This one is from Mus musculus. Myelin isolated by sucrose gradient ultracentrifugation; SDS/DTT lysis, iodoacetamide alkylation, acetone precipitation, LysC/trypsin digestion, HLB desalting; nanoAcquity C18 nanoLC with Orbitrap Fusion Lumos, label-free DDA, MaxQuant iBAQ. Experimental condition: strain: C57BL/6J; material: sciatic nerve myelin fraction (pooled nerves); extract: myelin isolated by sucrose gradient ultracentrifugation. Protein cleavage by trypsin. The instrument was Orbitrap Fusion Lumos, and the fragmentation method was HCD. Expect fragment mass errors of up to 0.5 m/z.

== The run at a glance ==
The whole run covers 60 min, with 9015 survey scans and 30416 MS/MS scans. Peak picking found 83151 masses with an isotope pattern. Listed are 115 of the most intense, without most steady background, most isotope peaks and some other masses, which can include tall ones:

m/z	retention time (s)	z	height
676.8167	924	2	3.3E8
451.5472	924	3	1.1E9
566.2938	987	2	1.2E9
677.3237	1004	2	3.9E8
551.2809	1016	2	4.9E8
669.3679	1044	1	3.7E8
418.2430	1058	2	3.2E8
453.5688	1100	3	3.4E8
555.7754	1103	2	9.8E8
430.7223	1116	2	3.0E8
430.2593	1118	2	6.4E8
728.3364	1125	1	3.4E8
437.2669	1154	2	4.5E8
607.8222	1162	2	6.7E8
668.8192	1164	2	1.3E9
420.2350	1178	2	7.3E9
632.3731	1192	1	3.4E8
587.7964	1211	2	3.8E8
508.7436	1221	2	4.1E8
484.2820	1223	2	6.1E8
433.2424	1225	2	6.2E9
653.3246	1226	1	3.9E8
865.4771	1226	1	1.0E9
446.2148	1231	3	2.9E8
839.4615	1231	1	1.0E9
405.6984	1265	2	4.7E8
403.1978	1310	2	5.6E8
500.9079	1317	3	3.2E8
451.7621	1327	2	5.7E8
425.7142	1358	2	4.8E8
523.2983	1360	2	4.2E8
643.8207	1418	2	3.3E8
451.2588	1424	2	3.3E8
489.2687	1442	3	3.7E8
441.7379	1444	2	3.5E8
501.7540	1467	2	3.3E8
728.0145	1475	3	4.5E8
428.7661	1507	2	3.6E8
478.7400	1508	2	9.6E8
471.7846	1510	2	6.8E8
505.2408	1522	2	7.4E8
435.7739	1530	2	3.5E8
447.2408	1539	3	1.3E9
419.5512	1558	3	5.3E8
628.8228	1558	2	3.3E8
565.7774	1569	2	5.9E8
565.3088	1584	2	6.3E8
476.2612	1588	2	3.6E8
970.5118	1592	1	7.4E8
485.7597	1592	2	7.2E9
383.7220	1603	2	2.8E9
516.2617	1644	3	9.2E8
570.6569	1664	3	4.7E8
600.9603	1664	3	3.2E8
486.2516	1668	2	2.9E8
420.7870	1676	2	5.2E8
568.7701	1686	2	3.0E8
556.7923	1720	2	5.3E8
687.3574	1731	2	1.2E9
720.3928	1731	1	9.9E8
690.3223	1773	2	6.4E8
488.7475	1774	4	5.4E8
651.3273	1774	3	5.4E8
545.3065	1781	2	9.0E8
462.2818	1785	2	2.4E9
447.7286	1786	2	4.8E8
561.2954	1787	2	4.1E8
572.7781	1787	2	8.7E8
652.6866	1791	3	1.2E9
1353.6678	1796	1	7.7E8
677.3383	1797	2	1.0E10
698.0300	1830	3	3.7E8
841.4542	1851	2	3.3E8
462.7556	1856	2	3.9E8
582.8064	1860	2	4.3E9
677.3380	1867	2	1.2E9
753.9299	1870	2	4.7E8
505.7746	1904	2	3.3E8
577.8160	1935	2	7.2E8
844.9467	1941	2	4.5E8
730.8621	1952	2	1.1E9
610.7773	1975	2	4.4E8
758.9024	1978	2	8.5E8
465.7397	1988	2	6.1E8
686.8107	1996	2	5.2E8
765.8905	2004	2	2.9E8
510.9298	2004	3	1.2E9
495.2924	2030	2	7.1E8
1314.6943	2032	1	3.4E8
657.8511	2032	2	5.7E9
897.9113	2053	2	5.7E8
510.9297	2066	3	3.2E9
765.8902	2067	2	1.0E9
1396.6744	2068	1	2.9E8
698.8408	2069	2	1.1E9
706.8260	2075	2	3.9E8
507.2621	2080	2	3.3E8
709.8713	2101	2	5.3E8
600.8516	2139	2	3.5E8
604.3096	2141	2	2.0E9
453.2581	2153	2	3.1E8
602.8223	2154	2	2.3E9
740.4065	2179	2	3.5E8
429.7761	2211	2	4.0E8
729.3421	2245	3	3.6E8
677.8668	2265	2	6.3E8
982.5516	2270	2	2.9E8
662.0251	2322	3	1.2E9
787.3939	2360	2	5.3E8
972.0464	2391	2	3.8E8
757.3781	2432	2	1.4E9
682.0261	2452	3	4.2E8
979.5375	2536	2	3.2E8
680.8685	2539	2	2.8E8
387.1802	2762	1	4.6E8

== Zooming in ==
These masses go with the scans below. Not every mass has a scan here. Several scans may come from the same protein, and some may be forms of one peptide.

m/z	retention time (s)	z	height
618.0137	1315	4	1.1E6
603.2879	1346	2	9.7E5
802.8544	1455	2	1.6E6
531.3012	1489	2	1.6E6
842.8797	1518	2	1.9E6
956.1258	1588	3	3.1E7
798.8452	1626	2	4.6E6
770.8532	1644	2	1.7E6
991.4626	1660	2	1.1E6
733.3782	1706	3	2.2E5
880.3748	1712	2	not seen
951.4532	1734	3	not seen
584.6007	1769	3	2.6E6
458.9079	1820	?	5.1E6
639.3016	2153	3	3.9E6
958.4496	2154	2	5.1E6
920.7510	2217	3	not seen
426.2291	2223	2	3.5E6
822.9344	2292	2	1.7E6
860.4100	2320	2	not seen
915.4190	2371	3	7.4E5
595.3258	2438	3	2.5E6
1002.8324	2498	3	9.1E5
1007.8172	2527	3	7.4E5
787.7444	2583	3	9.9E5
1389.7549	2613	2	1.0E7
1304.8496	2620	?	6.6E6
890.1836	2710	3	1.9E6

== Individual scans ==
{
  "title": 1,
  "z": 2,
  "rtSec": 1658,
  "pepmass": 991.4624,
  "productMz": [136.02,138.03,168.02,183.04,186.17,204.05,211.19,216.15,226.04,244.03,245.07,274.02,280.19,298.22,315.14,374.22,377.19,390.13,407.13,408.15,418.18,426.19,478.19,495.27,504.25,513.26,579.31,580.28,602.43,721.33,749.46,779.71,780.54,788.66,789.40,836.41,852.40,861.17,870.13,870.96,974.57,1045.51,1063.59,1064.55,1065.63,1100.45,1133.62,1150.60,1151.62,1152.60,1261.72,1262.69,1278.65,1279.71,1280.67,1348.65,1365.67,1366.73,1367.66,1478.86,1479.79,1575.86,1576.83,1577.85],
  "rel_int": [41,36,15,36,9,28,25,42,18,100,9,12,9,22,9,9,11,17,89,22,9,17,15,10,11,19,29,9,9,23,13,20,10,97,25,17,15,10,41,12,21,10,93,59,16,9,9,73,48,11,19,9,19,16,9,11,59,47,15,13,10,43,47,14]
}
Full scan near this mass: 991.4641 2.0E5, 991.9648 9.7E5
Interpretation: NEYPLSQSPNCGITTTEK 99%
Assigned peaks:
136.02	imm Y
216.15	a_2
226.04	b_2-H2O
244.03	b_2
377.19	y_3
390.13	b_3-NH3
407.13	b_3
408.15	b_3 isotope
478.19	y_4
504.25	b_4
579.31	y_5
580.28	y_5 isotope
749.46	y_7
788.66	y_15++
852.40	y_8
870.13	y_16++
1045.51	y_10-H2O
1063.59	y_10
1064.55	y_10 isotope
1133.62	y_11-NH3
1150.60	y_11
1151.62	y_11 isotope
1278.65	y_12
1279.71	y_12 isotope
1348.65	y_13-NH3
1365.67	y_13
1366.73	y_13 isotope
1478.86	y_14
1479.79	y_14 isotope
1575.86	y_15
1576.83	y_15 isotope

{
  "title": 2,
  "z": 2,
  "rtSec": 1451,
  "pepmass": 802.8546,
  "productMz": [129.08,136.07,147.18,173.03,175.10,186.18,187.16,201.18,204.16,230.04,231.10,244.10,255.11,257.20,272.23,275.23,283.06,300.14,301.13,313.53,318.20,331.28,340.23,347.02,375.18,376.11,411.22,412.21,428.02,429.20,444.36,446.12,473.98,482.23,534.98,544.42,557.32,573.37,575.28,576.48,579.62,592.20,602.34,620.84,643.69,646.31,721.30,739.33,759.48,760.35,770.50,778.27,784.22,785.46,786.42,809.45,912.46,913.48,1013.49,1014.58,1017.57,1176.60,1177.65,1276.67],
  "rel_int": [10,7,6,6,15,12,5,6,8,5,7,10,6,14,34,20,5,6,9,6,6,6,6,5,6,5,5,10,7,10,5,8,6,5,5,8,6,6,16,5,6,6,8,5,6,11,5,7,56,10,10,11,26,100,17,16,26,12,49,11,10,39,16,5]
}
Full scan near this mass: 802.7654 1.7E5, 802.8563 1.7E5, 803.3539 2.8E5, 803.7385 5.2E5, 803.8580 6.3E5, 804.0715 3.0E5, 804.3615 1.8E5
Interpretation: GDAGQYTCYASNVAGK 99%
Assigned peaks:
129.08	y_1-H2O
136.07	imm Y
147.18	y_1
173.03	b_2
186.18	y_2-H2O
204.16	y_2
244.10	b_3
257.20	y_3-H2O
275.23	y_3
283.06	b_4-H2O
301.13	b_4
411.22	b_5-H2O
412.21	b_5-NH3
429.20	b_5
557.32	y_6-H2O
575.28	b_6-NH3 or y_6
592.20	b_6
646.31	y_7
778.27	b_8-H2O
809.45	y_8
912.46	y_9
913.48	y_9 isotope
1013.49	y_10
1014.58	y_10 isotope
1176.60	y_11
1177.65	y_11 isotope

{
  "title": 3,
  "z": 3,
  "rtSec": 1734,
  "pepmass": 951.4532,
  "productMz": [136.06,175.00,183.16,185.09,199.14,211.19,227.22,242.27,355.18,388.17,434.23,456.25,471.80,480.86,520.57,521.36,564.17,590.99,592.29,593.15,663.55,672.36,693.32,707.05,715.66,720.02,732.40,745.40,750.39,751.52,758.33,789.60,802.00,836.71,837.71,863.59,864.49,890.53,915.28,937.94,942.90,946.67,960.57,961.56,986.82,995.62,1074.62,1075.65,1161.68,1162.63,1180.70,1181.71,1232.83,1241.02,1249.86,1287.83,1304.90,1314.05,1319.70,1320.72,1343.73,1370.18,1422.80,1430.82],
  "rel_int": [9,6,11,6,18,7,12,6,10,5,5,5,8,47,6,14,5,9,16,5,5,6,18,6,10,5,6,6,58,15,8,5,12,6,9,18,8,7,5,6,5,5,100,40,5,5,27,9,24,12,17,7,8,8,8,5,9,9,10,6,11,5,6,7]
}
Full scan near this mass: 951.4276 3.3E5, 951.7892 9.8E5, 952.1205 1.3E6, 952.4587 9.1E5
Interpretation: ILQTDLSHSGQYSCSASNPLGTASSTAR 99%
Assigned peaks:
136.06	imm Y
199.14	a_2
227.22	b_2
355.18	b_3
434.23	y_4
456.25	b_4
480.86	y_10++
521.36	y_5
590.99	b_11++
592.29	y_6
593.15	y_6 isotope
672.36	b_12++
693.32	y_7
732.40	y_8-H2O
750.39	y_8
751.52	y_8 isotope
802.00	b_15-H2O++
863.59	y_9
864.49	y_9 isotope
890.53	b_8-H2O
937.94	b_18-H2O++
960.57	y_10
961.56	y_10 isotope
995.62	b_9
1074.62	y_11
1075.65	y_11 isotope
1161.68	y_12
1180.70	b_11
1181.71	b_11 isotope
1232.83	y_13
1249.86	y_25++
1314.05	y_26++
1319.70	y_14
1320.72	y_14 isotope
1343.73	b_12
1370.18	y_27++
1422.80	y_15
1430.82	b_13

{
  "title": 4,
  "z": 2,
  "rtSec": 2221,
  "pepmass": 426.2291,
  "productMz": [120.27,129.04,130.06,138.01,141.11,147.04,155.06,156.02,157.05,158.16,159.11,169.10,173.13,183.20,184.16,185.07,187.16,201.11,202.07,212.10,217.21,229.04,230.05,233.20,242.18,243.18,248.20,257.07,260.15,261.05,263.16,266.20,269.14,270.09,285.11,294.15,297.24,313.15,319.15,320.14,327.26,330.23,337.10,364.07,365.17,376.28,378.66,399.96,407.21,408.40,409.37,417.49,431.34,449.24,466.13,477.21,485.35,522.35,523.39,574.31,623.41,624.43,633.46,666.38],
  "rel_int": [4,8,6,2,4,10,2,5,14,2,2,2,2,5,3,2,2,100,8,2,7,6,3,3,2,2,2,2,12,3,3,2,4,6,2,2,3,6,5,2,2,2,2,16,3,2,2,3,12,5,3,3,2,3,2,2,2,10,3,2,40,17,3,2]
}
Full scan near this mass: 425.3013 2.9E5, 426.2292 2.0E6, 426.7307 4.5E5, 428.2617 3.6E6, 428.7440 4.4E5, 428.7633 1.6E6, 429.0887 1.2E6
Interpretation: DLTDFLK 80% / another sequence or form 20%
Assigned peaks:
129.04	y_1-H2O
147.04	y_1
201.11	a_2
229.04	b_2
242.18	y_2-H2O
260.15	y_2
330.23	b_3
407.21	y_3
408.40	y_3 isotope
522.35	y_4
523.39	y_4 isotope
623.41	y_5
624.43	y_5 isotope

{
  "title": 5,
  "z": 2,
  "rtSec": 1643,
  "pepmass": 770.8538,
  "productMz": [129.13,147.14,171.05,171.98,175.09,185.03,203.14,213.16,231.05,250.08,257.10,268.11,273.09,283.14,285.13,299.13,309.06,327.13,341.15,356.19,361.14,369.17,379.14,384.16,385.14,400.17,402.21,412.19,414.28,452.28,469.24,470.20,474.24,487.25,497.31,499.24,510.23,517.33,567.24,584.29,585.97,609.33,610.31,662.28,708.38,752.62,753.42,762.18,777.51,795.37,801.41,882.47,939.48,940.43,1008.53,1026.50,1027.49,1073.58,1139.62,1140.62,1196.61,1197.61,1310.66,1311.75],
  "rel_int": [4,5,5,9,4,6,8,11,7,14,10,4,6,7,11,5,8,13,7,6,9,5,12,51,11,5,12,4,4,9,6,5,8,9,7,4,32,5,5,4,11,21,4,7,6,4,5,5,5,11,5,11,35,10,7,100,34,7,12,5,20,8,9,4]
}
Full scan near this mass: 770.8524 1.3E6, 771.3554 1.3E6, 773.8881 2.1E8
Interpretation: ETNGLSGSSVVMECK 99%
Assigned peaks:
129.13	y_1-H2O
147.14	y_1
203.14	a_2
213.16	b_2-H2O
231.05	b_2
250.08	y_2
327.13	b_3-H2O
361.14	y_3-H2O
379.14	y_3
384.16	b_4-H2O
402.21	b_4
487.25	a_5
497.31	b_5-H2O
510.23	y_4
584.29	b_6-H2O
609.33	y_5
610.31	y_5 isotope
708.38	y_6
777.51	y_7-H2O
795.37	y_7
882.47	y_8
939.48	y_9
940.43	y_9 isotope
1008.53	y_10-H2O
1026.50	y_10
1027.49	y_10 isotope
1139.62	y_11
1140.62	y_11 isotope
1196.61	y_12
1197.61	y_12 isotope
1310.66	y_13
1311.75	y_13 isotope

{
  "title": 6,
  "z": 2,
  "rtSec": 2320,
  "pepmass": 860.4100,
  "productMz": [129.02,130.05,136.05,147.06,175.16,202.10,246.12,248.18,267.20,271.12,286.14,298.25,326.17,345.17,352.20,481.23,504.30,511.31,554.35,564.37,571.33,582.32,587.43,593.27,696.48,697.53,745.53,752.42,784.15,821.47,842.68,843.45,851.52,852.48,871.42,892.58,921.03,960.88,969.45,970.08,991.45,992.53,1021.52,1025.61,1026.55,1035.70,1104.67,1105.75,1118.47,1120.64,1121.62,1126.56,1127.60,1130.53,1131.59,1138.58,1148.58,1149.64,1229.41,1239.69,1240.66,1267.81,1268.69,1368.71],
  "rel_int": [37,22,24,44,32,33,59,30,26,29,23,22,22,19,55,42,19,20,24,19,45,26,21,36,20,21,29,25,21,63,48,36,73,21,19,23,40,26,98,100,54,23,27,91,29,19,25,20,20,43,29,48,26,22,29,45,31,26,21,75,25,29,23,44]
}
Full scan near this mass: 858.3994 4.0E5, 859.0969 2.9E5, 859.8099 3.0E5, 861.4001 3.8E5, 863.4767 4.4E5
Interpretation: DVHETLGFPVAFECR 99%
Assigned peaks:
175.16	y_1
352.20	b_3
481.23	b_4
504.30	y_9-H2O++
554.35	y_4 or a_5
564.37	b_5-H2O
582.32	b_5
752.42	b_7
821.47	y_7
851.52	precursor-H2O++
1025.61	y_9
1026.55	y_9 isotope
1138.58	y_10
1148.58	b_11-H2O
1149.64	b_11-H2O isotope
1239.69	y_11
1240.66	y_11 isotope
1368.71	y_12

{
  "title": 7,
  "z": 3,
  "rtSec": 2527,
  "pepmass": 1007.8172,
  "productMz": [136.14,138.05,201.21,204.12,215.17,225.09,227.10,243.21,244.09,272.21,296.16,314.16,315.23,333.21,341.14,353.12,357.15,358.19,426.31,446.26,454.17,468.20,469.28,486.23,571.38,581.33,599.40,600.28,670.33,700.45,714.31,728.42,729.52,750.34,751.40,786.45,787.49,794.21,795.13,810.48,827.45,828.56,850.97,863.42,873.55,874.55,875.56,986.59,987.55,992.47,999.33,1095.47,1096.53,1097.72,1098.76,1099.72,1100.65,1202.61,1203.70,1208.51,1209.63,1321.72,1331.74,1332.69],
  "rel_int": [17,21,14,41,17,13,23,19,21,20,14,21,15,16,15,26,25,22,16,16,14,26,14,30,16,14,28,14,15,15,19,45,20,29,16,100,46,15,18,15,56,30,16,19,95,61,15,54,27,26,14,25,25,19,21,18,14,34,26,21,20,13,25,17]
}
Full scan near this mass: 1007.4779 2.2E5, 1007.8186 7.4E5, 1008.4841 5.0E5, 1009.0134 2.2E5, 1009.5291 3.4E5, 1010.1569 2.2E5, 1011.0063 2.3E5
Interpretation: ELQDIEVPESYSGELECIISPENIEGK selected as M+1 99%
Assigned peaks:
136.14	imm Y
204.12	y_2
215.17	a_2
243.21	b_2
333.21	y_3
446.26	y_4
468.20	b_4-H2O
486.23	b_4
581.33	b_5-H2O
599.40	b_5
600.28	b_5 isotope
700.45	a_6
728.42	b_6
729.52	b_6 isotope
786.45	y_7
810.48	b_7-NH3
827.45	b_7
828.56	b_7 isotope
873.55	y_8
874.55	y_8 isotope
986.59	y_9
987.55	y_9 isotope
1202.61	y_11
1203.70	y_11 isotope
1331.74	y_12
1332.69	y_12 isotope

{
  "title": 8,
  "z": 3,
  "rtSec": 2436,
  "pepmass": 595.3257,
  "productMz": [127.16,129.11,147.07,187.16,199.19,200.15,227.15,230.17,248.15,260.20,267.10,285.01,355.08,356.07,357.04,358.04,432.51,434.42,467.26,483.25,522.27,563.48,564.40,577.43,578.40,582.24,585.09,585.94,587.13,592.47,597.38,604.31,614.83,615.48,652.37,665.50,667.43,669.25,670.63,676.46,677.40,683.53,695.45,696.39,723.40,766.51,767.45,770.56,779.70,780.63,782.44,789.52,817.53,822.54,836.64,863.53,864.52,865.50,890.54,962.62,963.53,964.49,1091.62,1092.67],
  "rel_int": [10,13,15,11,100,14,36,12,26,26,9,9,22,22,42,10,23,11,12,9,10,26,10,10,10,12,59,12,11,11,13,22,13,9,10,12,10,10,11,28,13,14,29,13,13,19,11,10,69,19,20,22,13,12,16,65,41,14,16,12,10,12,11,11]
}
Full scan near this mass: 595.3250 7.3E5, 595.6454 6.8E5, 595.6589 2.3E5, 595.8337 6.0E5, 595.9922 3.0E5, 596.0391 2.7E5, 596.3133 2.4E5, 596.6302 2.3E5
Interpretation: LILSEHEVPPFFDLK 99%
Assigned peaks:
129.11	y_1-H2O
147.07	y_1
199.19	a_2
227.15	b_2
260.20	y_2
432.51	y_7++
522.27	y_4
614.83	y_10++
652.37	y_5-NH3
669.25	y_5
766.51	y_6
767.45	y_6 isotope
779.70	y_13++
822.54	b_7
863.53	y_7
864.52	y_7 isotope
962.62	y_8
1091.62	y_9

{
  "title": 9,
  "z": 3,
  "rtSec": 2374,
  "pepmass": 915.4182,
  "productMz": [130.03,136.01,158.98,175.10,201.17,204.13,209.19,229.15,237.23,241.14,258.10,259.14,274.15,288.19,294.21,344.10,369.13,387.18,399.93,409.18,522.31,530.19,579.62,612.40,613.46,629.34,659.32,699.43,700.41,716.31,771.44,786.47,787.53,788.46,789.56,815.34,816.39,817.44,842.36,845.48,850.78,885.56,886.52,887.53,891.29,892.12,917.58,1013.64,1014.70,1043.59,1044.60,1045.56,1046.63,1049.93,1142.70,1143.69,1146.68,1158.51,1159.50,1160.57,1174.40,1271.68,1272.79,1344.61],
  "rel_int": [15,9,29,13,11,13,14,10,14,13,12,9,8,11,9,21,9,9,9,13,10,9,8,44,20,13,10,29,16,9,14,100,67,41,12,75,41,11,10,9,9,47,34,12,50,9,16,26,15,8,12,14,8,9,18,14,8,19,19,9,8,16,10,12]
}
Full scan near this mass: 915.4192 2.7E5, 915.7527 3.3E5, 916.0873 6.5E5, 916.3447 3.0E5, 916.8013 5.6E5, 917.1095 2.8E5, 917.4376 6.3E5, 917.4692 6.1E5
Interpretation: HVYDNWPMDWEEEQVSSPNILR 99%
Assigned peaks:
136.01	imm Y
158.98	imm W
175.10	y_1
209.19	a_2
237.23	b_2
258.10	b_4++ or y_4++
288.19	y_2
522.31	b_8++
612.40	y_5
613.46	y_5 isotope
629.34	b_5
699.43	y_6
700.41	y_6 isotope
786.47	y_7
815.34	b_6
816.39	b_6 isotope
885.56	y_8
886.52	y_8 isotope
1013.64	y_9
1014.70	y_9 isotope
1043.59	b_8
1142.70	y_10
1143.69	y_10 isotope
1158.51	b_9
1271.68	y_11
1272.79	y_11 isotope
1344.61	b_10

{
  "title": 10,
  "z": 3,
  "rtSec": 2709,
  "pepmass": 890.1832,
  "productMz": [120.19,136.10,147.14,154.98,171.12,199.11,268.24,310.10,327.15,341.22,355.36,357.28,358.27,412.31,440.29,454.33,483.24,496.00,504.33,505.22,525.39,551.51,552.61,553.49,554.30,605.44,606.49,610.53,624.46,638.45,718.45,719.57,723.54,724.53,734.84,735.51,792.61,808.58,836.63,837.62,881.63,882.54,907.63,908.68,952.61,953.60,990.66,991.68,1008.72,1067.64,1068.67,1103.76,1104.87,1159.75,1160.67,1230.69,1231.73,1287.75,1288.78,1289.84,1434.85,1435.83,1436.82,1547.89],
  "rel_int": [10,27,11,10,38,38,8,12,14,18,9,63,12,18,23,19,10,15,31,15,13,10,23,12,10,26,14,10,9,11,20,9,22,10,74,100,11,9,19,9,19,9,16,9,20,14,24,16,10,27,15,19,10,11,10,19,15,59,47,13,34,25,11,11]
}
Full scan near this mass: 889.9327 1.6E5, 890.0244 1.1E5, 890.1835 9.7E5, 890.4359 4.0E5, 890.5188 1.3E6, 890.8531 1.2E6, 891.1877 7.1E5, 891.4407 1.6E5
Interpretation: VVAGILGLLATLLFGYDAYITFPLK 99%
Assigned peaks:
120.19	imm F
136.10	imm Y
147.14	y_1
171.12	a_2
199.11	b_2
327.15	b_4
357.28	y_3
358.27	y_3 isotope
412.31	a_5
440.29	b_5
504.33	y_4
525.39	a_6
552.61	b_12-H2O++
605.44	y_5
610.53	b_7
723.54	b_8
724.53	b_8 isotope
792.61	b_16-H2O++
808.58	a_9
836.63	b_9
837.62	b_9 isotope
881.63	y_7 or y_15++
907.63	b_10
908.68	b_10 isotope
952.61	y_8
953.60	y_8 isotope
990.66	b_11-H2O
991.68	b_11-H2O isotope
1008.72	b_11
1067.64	y_9
1068.67	y_9 isotope
1103.76	b_12-H2O
1104.87	b_12-H2O isotope
1230.69	y_10
1231.73	y_10 isotope
1287.75	y_11
1288.78	y_11 isotope
1434.85	y_12
1435.83	y_12 isotope
1547.89	y_13

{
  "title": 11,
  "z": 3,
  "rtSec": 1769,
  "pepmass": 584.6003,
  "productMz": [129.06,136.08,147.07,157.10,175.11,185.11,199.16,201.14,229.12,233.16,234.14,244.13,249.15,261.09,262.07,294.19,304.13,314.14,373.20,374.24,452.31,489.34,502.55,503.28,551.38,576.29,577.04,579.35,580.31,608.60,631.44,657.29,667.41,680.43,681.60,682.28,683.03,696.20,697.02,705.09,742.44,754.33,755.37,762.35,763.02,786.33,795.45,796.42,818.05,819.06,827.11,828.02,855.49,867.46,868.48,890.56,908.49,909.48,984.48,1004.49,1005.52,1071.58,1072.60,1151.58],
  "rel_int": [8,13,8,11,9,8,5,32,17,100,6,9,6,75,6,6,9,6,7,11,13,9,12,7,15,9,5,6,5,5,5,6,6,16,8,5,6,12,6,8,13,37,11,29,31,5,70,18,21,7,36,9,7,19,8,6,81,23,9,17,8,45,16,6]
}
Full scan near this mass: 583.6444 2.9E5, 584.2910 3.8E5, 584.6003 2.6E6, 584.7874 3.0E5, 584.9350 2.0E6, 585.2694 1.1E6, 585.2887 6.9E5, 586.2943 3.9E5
Interpretation: VEDQEFHISSFEER 99%
Assigned peaks:
157.10	y_1-H2O
175.11	y_1
201.14	a_2
229.12	b_2
304.13	y_2
576.29	y_9++
667.41	y_5
705.09	y_11++
754.33	y_6
755.37	y_6 isotope
762.35	y_12++
818.05	y_13-H2O++
827.11	y_13++
867.46	y_7
868.48	y_7 isotope
1004.49	y_8
1005.52	y_8 isotope
1151.58	y_9

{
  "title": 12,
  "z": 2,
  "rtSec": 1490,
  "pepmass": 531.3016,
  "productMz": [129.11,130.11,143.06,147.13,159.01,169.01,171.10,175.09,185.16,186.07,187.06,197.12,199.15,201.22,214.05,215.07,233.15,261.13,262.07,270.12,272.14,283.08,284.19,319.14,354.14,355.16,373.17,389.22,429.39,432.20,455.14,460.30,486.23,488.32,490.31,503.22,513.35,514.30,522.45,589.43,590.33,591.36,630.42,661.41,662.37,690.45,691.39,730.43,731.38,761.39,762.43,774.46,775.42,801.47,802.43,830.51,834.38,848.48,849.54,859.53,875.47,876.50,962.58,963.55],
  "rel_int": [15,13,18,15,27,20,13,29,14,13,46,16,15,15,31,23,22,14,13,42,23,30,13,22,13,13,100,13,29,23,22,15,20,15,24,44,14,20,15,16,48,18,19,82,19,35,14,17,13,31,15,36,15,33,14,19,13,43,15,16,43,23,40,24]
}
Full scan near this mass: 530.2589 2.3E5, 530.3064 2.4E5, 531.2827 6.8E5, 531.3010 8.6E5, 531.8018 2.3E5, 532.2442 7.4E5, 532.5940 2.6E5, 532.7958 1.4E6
Interpretation: VSTLANTLSR 98%
Assigned peaks:
169.01	b_2-H2O
175.09	y_1
187.06	b_2
270.12	b_3-H2O
522.45	precursor-H2O++
590.33	y_5
591.36	y_5 isotope
661.41	y_6
662.37	y_6 isotope
774.46	y_7
775.42	y_7 isotope
859.53	a_9
875.47	y_8
876.50	y_8 isotope
962.58	y_9
963.55	y_9 isotope

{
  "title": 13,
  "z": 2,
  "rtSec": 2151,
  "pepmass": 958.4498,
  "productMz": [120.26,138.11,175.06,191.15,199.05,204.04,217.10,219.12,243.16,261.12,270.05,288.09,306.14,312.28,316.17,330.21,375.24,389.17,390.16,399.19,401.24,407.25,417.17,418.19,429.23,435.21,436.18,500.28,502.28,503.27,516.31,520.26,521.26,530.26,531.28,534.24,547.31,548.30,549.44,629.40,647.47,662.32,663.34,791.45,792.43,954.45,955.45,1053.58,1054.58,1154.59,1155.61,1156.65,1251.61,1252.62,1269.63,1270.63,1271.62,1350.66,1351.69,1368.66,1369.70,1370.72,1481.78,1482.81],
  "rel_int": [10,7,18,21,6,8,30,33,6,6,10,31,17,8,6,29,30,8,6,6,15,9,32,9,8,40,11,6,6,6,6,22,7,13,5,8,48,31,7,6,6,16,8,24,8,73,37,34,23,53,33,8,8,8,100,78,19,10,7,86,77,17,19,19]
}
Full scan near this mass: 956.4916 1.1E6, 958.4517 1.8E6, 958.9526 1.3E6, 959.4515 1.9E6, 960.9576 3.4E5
Interpretation: FASEIVDTVYEDGDSIR 99%
Assigned peaks:
175.06	y_1
191.15	a_2
219.12	b_2
288.09	y_2 or b_3-H2O
306.14	b_3
375.24	y_3
407.25	a_4
417.17	b_4-H2O
418.19	b_4-H2O isotope
435.21	b_4
436.18	b_4 isotope
520.26	a_5
530.26	b_5-H2O or y_5-NH3
547.31	y_5
629.40	b_6-H2O
647.47	b_6
662.32	y_6
663.34	y_6 isotope
791.45	y_7
792.43	y_7 isotope
954.45	y_8
955.45	y_8 isotope
1053.58	y_9
1054.58	y_9 isotope
1154.59	y_10
1155.61	y_10 isotope
1251.61	y_11-H2O
1269.63	y_11
1270.63	y_11 isotope
1350.66	y_12-H2O
1368.66	y_12
1481.78	y_13
1482.81	y_13 isotope

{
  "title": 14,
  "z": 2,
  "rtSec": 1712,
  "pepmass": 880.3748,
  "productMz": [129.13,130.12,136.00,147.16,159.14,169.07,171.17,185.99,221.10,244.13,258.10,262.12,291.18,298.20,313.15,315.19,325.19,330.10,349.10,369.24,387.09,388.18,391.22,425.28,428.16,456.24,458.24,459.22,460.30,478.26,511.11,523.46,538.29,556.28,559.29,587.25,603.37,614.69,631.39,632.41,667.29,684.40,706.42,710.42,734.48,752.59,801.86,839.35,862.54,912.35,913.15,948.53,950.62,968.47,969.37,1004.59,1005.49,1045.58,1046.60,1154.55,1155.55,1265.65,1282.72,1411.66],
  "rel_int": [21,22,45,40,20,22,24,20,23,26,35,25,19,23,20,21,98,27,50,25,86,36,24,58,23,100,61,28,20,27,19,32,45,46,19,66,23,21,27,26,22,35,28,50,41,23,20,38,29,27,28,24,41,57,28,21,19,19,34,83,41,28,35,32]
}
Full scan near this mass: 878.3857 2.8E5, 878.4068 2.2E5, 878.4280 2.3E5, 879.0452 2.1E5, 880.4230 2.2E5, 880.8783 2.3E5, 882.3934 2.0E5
Interpretation: YGQEQWEEGDLYDK 99%
Assigned peaks:
129.13	y_1-H2O
130.12	y_1-NH3
147.16	y_1
159.14	imm W
221.10	b_2
244.13	y_2-H2O
262.12	y_2
349.10	b_3
425.28	y_3
478.26	b_4
538.29	y_4
706.42	y_11++
710.42	y_6
839.35	y_7
968.47	y_8
969.37	y_8 isotope
1154.55	y_9
1155.55	y_9 isotope
1265.65	y_10-NH3
1282.72	y_10
1411.66	y_11

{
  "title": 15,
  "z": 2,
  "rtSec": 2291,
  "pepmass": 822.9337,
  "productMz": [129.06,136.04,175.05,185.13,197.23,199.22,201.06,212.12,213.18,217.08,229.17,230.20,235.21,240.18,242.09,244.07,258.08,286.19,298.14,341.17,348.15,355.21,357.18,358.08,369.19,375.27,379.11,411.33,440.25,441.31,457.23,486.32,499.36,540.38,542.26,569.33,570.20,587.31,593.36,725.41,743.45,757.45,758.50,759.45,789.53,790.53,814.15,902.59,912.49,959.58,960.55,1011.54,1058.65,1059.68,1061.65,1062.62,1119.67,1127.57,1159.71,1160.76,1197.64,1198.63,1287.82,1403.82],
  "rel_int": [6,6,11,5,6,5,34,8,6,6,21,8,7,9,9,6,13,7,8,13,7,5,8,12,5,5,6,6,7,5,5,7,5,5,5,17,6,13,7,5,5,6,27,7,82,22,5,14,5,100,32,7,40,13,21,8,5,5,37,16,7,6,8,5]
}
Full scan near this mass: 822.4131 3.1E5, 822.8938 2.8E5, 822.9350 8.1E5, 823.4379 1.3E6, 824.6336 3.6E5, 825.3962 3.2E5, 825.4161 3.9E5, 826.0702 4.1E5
Interpretation: DIEQTVGLPVTLTCR 99%
Assigned peaks:
175.05	y_1
201.06	a_2
212.12	b_2-NH3
229.17	b_2
341.17	b_3-NH3
358.08	b_3
379.11	y_3
486.32	b_4
569.33	b_5-H2O
587.31	b_5
593.36	y_5
725.41	b_7-H2O
743.45	b_7
789.53	y_7
790.53	y_7 isotope
814.15	precursor-H2O++
902.59	y_8
959.58	y_9
960.55	y_9 isotope
1058.65	y_10
1059.68	y_10 isotope
1159.71	y_11
1160.76	y_11 isotope
1287.82	y_12

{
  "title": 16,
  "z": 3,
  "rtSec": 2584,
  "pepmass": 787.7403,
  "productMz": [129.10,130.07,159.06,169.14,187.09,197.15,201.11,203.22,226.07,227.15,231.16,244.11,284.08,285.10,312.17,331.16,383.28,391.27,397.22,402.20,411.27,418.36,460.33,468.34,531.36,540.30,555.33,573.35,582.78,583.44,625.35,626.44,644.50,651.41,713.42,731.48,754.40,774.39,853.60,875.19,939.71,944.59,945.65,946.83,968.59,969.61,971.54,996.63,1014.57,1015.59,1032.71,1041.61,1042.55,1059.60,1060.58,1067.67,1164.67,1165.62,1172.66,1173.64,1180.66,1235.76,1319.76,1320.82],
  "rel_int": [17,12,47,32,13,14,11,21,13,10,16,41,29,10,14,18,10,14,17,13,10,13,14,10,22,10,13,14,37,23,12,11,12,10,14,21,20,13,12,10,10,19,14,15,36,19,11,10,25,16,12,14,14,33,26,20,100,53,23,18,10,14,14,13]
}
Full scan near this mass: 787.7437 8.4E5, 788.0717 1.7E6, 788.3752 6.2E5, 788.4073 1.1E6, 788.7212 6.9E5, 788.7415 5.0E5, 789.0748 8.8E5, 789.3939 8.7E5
Interpretation: VSGSAPISVGWFLDGNEIISSPK selected as M+1 60% / VSGSAPISVGWFLDGN[Deamidated]EIISSPK 20% / another sequence or form 20%
Assigned peaks (first sequence):
129.10	y_1-H2O
159.06	imm W
169.14	b_2-H2O
187.09	b_2
244.11	b_3 or y_2
331.16	b_4 or y_3
402.20	b_5
418.36	y_4
531.36	y_5
644.50	y_6
651.41	b_13++ or y_12-H2O++
875.19	y_16++
944.59	y_9
945.65	y_9 isotope
1041.61	b_11
1042.55	y_10-NH3
1172.66	y_11
1173.64	y_11 isotope
1319.76	y_12
1320.82	y_12 isotope

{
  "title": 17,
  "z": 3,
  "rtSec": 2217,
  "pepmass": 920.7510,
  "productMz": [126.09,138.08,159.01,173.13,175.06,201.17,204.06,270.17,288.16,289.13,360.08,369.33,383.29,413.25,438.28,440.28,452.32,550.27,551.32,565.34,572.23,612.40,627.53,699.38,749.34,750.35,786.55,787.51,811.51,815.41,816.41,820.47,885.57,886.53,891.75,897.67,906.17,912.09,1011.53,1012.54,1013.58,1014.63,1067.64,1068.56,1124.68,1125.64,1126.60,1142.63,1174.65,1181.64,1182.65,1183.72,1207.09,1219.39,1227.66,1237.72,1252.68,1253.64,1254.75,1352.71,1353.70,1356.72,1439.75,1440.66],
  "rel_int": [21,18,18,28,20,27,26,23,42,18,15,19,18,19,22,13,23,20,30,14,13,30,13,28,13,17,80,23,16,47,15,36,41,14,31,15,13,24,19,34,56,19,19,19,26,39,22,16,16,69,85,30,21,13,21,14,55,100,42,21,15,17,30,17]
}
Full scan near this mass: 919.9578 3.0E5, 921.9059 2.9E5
Relative to scan 9, the neutral mass is about 16.00 Da heavier. Shared peaks include scan 9's y_1, y_2, y_5, y_6, y_7, y_8, y_9 and y_10.
Interpretation: HVYDNWPM[Oxidation]DWEEEQVSSPNILR 99%
Assigned peaks:
159.01	imm W
175.06	y_1
270.17	y_2-H2O
288.16	y_2
383.29	y_3-H2O
612.40	y_5
627.53	y_11-H2O++
699.38	y_6
786.55	y_7
787.51	y_7 isotope
815.41	b_6
816.41	b_6 isotope
885.57	y_8
886.53	y_8 isotope
1013.58	y_9
1014.63	y_9 isotope
1124.68	y_10-H2O
1125.64	y_10-NH3
1126.60	y_10-NH3 isotope
1142.63	y_10

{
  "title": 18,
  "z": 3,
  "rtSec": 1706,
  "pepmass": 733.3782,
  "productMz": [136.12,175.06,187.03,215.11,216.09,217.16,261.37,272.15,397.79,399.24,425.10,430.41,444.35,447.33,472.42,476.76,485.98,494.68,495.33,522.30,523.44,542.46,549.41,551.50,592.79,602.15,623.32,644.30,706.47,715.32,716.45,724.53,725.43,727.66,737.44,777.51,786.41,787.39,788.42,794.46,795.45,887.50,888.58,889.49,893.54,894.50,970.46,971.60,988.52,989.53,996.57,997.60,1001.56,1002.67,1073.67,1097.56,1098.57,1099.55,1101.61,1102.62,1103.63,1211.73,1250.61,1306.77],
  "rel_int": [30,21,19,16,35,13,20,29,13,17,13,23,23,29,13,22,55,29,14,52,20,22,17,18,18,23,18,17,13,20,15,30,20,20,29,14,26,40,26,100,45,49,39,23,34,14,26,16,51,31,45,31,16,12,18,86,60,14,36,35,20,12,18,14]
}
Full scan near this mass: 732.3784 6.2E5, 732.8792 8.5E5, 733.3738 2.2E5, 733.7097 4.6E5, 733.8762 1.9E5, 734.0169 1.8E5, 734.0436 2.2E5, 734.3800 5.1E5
Interpretation: EIRPGGNYTITCVGNTPHLR 99%
Assigned peaks:
136.12	imm Y
175.06	y_1
215.11	a_2
397.79	y_7++
399.24	b_3
444.35	b_8++
447.33	y_8++
522.30	y_4
523.44	y_4 isotope
542.46	b_10-H2O++
549.41	y_10++ or y_15+++
551.50	b_10++
602.15	b_11++
623.32	y_5
644.30	b_12-H2O++
706.47	b_7-H2O
724.53	b_7
727.66	precursor-H2O+++
737.44	y_6
794.46	y_7
795.45	y_7 isotope
887.50	b_8 or b_17++
893.54	y_8
894.50	y_8 isotope
970.46	b_9-H2O
971.60	b_9-H2O isotope
988.52	b_9
989.53	b_9 isotope
996.57	y_9
997.60	y_9 isotope
1097.56	y_10
1098.57	y_10 isotope
1101.61	b_10

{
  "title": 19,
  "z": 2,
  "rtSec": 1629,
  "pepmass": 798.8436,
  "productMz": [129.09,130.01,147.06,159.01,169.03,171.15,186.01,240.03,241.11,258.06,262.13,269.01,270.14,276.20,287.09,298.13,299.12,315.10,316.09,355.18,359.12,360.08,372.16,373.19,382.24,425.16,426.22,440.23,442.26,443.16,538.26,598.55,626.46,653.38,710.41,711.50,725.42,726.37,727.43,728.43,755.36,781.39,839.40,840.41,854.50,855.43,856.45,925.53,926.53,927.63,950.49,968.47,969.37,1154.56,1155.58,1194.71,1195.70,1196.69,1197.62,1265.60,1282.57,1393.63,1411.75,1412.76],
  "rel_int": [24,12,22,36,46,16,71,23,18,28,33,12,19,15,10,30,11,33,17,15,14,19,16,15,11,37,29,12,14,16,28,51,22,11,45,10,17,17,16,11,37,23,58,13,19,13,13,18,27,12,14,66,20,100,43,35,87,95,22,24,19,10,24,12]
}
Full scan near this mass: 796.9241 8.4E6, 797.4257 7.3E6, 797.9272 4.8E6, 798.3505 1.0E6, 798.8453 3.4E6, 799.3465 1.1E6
Compared with scan 14, the neutral mass is about 163.06 Da lighter. The peaks in common include scan 14's y_2, y_3, y_4, y_6, y_7, y_8, y_9 and y_10. Shifted by that mass: that scan's b_3 to 186.01 (b_2 here), b_4 to 315.10 (b_3 here).
Interpretation: GQEQWEEGDLYDK 99%
Assigned peaks:
129.09	y_1-H2O
147.06	y_1
159.01	imm W
169.03	b_2-NH3
186.01	b_2
262.13	y_2
287.09	a_3
298.13	b_3-NH3
315.10	b_3
425.16	y_3
443.16	b_4
538.26	y_4
653.38	y_5
710.41	y_6
711.50	y_6 isotope
839.40	y_7
840.41	y_7 isotope
968.47	y_8
969.37	y_8 isotope
1154.56	y_9
1155.58	y_9 isotope
1282.57	y_10
1393.63	y_11-H2O

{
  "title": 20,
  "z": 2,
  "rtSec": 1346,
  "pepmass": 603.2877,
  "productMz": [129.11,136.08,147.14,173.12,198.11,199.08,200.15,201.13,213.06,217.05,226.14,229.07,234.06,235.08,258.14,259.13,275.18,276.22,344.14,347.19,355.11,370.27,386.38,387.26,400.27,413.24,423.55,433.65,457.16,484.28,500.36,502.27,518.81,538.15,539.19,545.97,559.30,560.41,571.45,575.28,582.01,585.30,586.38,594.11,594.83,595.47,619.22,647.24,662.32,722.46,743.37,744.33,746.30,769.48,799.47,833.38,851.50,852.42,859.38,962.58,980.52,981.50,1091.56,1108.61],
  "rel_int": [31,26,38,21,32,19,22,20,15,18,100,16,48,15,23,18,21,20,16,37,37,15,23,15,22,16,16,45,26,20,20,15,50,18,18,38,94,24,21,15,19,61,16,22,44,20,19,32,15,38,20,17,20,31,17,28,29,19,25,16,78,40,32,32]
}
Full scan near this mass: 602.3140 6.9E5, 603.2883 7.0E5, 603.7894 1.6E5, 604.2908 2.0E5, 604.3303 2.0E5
Interpretation: PQEEYPDLSK 99%
Assigned peaks:
129.11	y_1-H2O
136.08	imm Y
147.14	y_1
198.11	a_2
217.05	y_2-NH3
226.14	b_2
234.06	y_2
347.19	y_3
355.11	b_3
484.28	b_4
559.30	y_5
560.41	y_5 isotope
594.11	precursor-H2O++
647.24	b_5
722.46	y_6
833.38	y_7-H2O
851.50	y_7
852.42	y_7 isotope
859.38	b_7
980.52	y_8
981.50	y_8 isotope
1108.61	y_9

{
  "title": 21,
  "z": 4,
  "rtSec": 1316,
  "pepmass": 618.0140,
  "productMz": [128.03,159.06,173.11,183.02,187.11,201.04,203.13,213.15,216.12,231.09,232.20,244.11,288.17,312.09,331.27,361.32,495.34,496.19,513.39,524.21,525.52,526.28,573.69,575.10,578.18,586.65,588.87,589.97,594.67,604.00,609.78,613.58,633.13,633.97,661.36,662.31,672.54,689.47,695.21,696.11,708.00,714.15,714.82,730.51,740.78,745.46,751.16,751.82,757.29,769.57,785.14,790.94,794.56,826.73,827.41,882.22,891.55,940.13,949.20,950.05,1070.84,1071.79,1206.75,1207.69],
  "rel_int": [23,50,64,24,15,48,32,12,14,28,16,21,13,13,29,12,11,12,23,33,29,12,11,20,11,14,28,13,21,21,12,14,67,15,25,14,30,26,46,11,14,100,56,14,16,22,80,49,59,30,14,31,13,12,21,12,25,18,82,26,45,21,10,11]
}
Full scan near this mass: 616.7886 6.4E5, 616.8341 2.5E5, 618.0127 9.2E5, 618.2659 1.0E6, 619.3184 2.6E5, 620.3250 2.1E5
Interpretation: VTEGWDEDGHHSEESLHYEGR 99%
Assigned peaks:
159.06	imm W
173.11	a_2
183.02	b_2-H2O
201.04	b_2
312.09	b_3-H2O
331.27	y_5++
361.32	y_3
513.39	y_13+++
524.21	y_4
594.67	y_15+++ or y_10-H2O++
604.00	y_10++
613.58	precursor-H2O++++
633.13	y_16+++
661.36	y_5
662.31	y_5 isotope
672.54	y_11++
695.21	y_17+++
714.15	y_18+++
740.78	y_12++ or b_13++
757.29	y_19+++ or y_6-NH3
769.57	y_13++
790.94	y_20+++
826.73	y_14++
891.55	y_15++
949.20	y_16++
1070.84	y_18++

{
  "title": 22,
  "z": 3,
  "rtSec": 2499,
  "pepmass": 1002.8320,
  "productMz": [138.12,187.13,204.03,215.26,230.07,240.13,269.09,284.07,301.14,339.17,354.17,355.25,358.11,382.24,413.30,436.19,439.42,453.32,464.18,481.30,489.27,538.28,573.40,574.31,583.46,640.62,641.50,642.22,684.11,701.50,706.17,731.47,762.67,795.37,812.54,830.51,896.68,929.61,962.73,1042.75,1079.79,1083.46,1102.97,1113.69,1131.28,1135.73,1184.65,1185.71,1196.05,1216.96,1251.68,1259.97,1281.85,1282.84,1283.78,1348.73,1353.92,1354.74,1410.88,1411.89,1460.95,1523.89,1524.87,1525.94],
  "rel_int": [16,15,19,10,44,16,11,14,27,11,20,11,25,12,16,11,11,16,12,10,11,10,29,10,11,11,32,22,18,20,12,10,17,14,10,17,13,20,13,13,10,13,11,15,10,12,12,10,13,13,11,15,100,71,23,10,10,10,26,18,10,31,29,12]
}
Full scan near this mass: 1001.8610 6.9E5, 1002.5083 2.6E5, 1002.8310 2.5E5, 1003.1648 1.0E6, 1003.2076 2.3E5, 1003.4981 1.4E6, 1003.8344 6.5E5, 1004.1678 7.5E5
Interpretation: NDAGMQECYATLSVLEPAAIVEKPESIK 99%
Assigned peaks:
230.07	b_2
301.14	b_3
358.11	b_4
489.27	b_5
573.40	y_5
574.31	y_5 isotope
641.50	y_12++
701.50	y_6
706.17	y_13++
762.67	y_14++
830.51	y_7
929.61	y_8
962.73	y_18++
1042.75	y_9
1079.79	y_20++
1083.46	b_10
1113.69	y_10
1131.28	y_21++
1184.65	y_11
1185.71	y_11 isotope
1196.05	y_22++
1259.97	y_23++
1281.85	y_12
1282.84	y_12 isotope
1353.92	y_25++
1410.88	y_13
1411.89	y_13 isotope
1523.89	y_14
1524.87	y_14 isotope

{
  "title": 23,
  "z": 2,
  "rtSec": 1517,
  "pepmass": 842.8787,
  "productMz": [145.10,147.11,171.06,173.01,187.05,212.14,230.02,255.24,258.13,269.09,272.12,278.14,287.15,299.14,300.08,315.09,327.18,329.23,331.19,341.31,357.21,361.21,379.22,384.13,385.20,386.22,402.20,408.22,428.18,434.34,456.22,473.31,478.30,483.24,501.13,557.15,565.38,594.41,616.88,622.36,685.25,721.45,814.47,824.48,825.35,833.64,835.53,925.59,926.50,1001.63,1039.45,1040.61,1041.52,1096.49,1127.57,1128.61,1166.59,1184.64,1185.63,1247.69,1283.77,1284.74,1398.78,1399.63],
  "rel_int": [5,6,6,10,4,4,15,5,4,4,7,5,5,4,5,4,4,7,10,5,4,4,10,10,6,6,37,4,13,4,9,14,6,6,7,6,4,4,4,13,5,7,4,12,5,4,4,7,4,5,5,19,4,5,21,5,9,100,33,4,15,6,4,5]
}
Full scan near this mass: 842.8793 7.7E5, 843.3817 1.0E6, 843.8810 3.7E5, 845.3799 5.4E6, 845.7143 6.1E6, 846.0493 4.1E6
Interpretation: ATNDVGSDTCVGSVTMK 99%
Assigned peaks:
145.10	a_2
147.11	y_1
173.01	b_2
269.09	b_3-H2O
278.14	y_2
287.15	b_3
361.21	y_3-H2O
379.22	y_3
384.13	b_4-H2O
402.20	b_4
473.31	a_5
478.30	y_4
483.24	b_5-H2O
565.38	y_5
622.36	y_6
721.45	y_7
824.48	y_8
825.35	y_8 isotope
925.59	y_9
926.50	y_9 isotope
1040.61	y_10
1041.52	y_10 isotope
1127.57	y_11
1128.61	y_11 isotope
1166.59	y_12-H2O
1184.64	y_12
1185.63	y_12 isotope
1283.77	y_13
1284.74	y_13 isotope
1398.78	y_14

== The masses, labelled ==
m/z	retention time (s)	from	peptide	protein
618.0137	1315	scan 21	VTEGWDEDGHHSEESLHYEGR	Shh (or a close relative)
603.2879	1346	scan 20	PQEEYPDLSK	Ckm
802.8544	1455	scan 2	GDAGQYTCYASNVAGK	Ttn
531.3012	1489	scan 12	VSTLANTLSR	Plin1
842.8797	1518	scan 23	ATNDVGSDTCVGSVTMK	Ttn
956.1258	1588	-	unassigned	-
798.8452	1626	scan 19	GQEQWEEGDLYDK	Ttn
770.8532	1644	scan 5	ETNGLSGSSVVMECK	Ttn
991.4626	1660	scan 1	NEYPLSQSPNCGITTTEK	Ttn
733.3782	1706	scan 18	EIRPGGNYTITCVGNTPHLR	Ttn
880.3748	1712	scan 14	YGQEQWEEGDLYDK	Ttn
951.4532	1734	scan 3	ILQTDLSHSGQYSCSASNPLGTASSTAR	Ttn
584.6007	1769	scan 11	VEDQEFHISSFEER	Ttn
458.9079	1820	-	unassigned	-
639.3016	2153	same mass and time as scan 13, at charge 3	FASEIVDTVYEDGDSIR	Col6a3
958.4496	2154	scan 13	FASEIVDTVYEDGDSIR	Col6a3
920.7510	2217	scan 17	HVYDNWPM[Oxidation]DWEEEQVSSPNILR	Ubl3
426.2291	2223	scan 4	DLTDFLK (uncertain)	Col6a3, if the peptide is right
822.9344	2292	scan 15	DIEQTVGLPVTLTCR	Ttn
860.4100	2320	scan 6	DVHETLGFPVAFECR	Ttn
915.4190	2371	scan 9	HVYDNWPMDWEEEQVSSPNILR	Ubl3
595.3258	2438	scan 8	LILSEHEVPPFFDLK	Ttn
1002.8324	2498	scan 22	NDAGMQECYATLSVLEPAAIVEKPESIK	Ttn
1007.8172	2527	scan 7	ELQDIEVPESYSGELECIISPENIEGK selected as M+1	Ttn
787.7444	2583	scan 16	VSGSAPISVGWFLDGNEIISSPK selected as M+1 (uncertain)	Ttn, if the peptide is right
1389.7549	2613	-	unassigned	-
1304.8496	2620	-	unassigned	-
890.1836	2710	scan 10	VVAGILGLLATLLFGYDAYITFPLK	Plp2

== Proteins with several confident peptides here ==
- Scans 1, 2, 3, 5, 6, 7, 8, 11, 14, 15, 18, 19, 22 and 23: 14 peptides of Titin (Ttn, A2ASS6). These scans cover residues 1242-1255, 1690-1703, 2278-2304, 7071-7085, 7122-7149, 7198-7217, 7851-7868, 8012-8026, 8091-8105, 8165-8180, 8361-8377, 8457-8484 and 8578-8592 of its 35213 residues. Scan 16 may belong here too.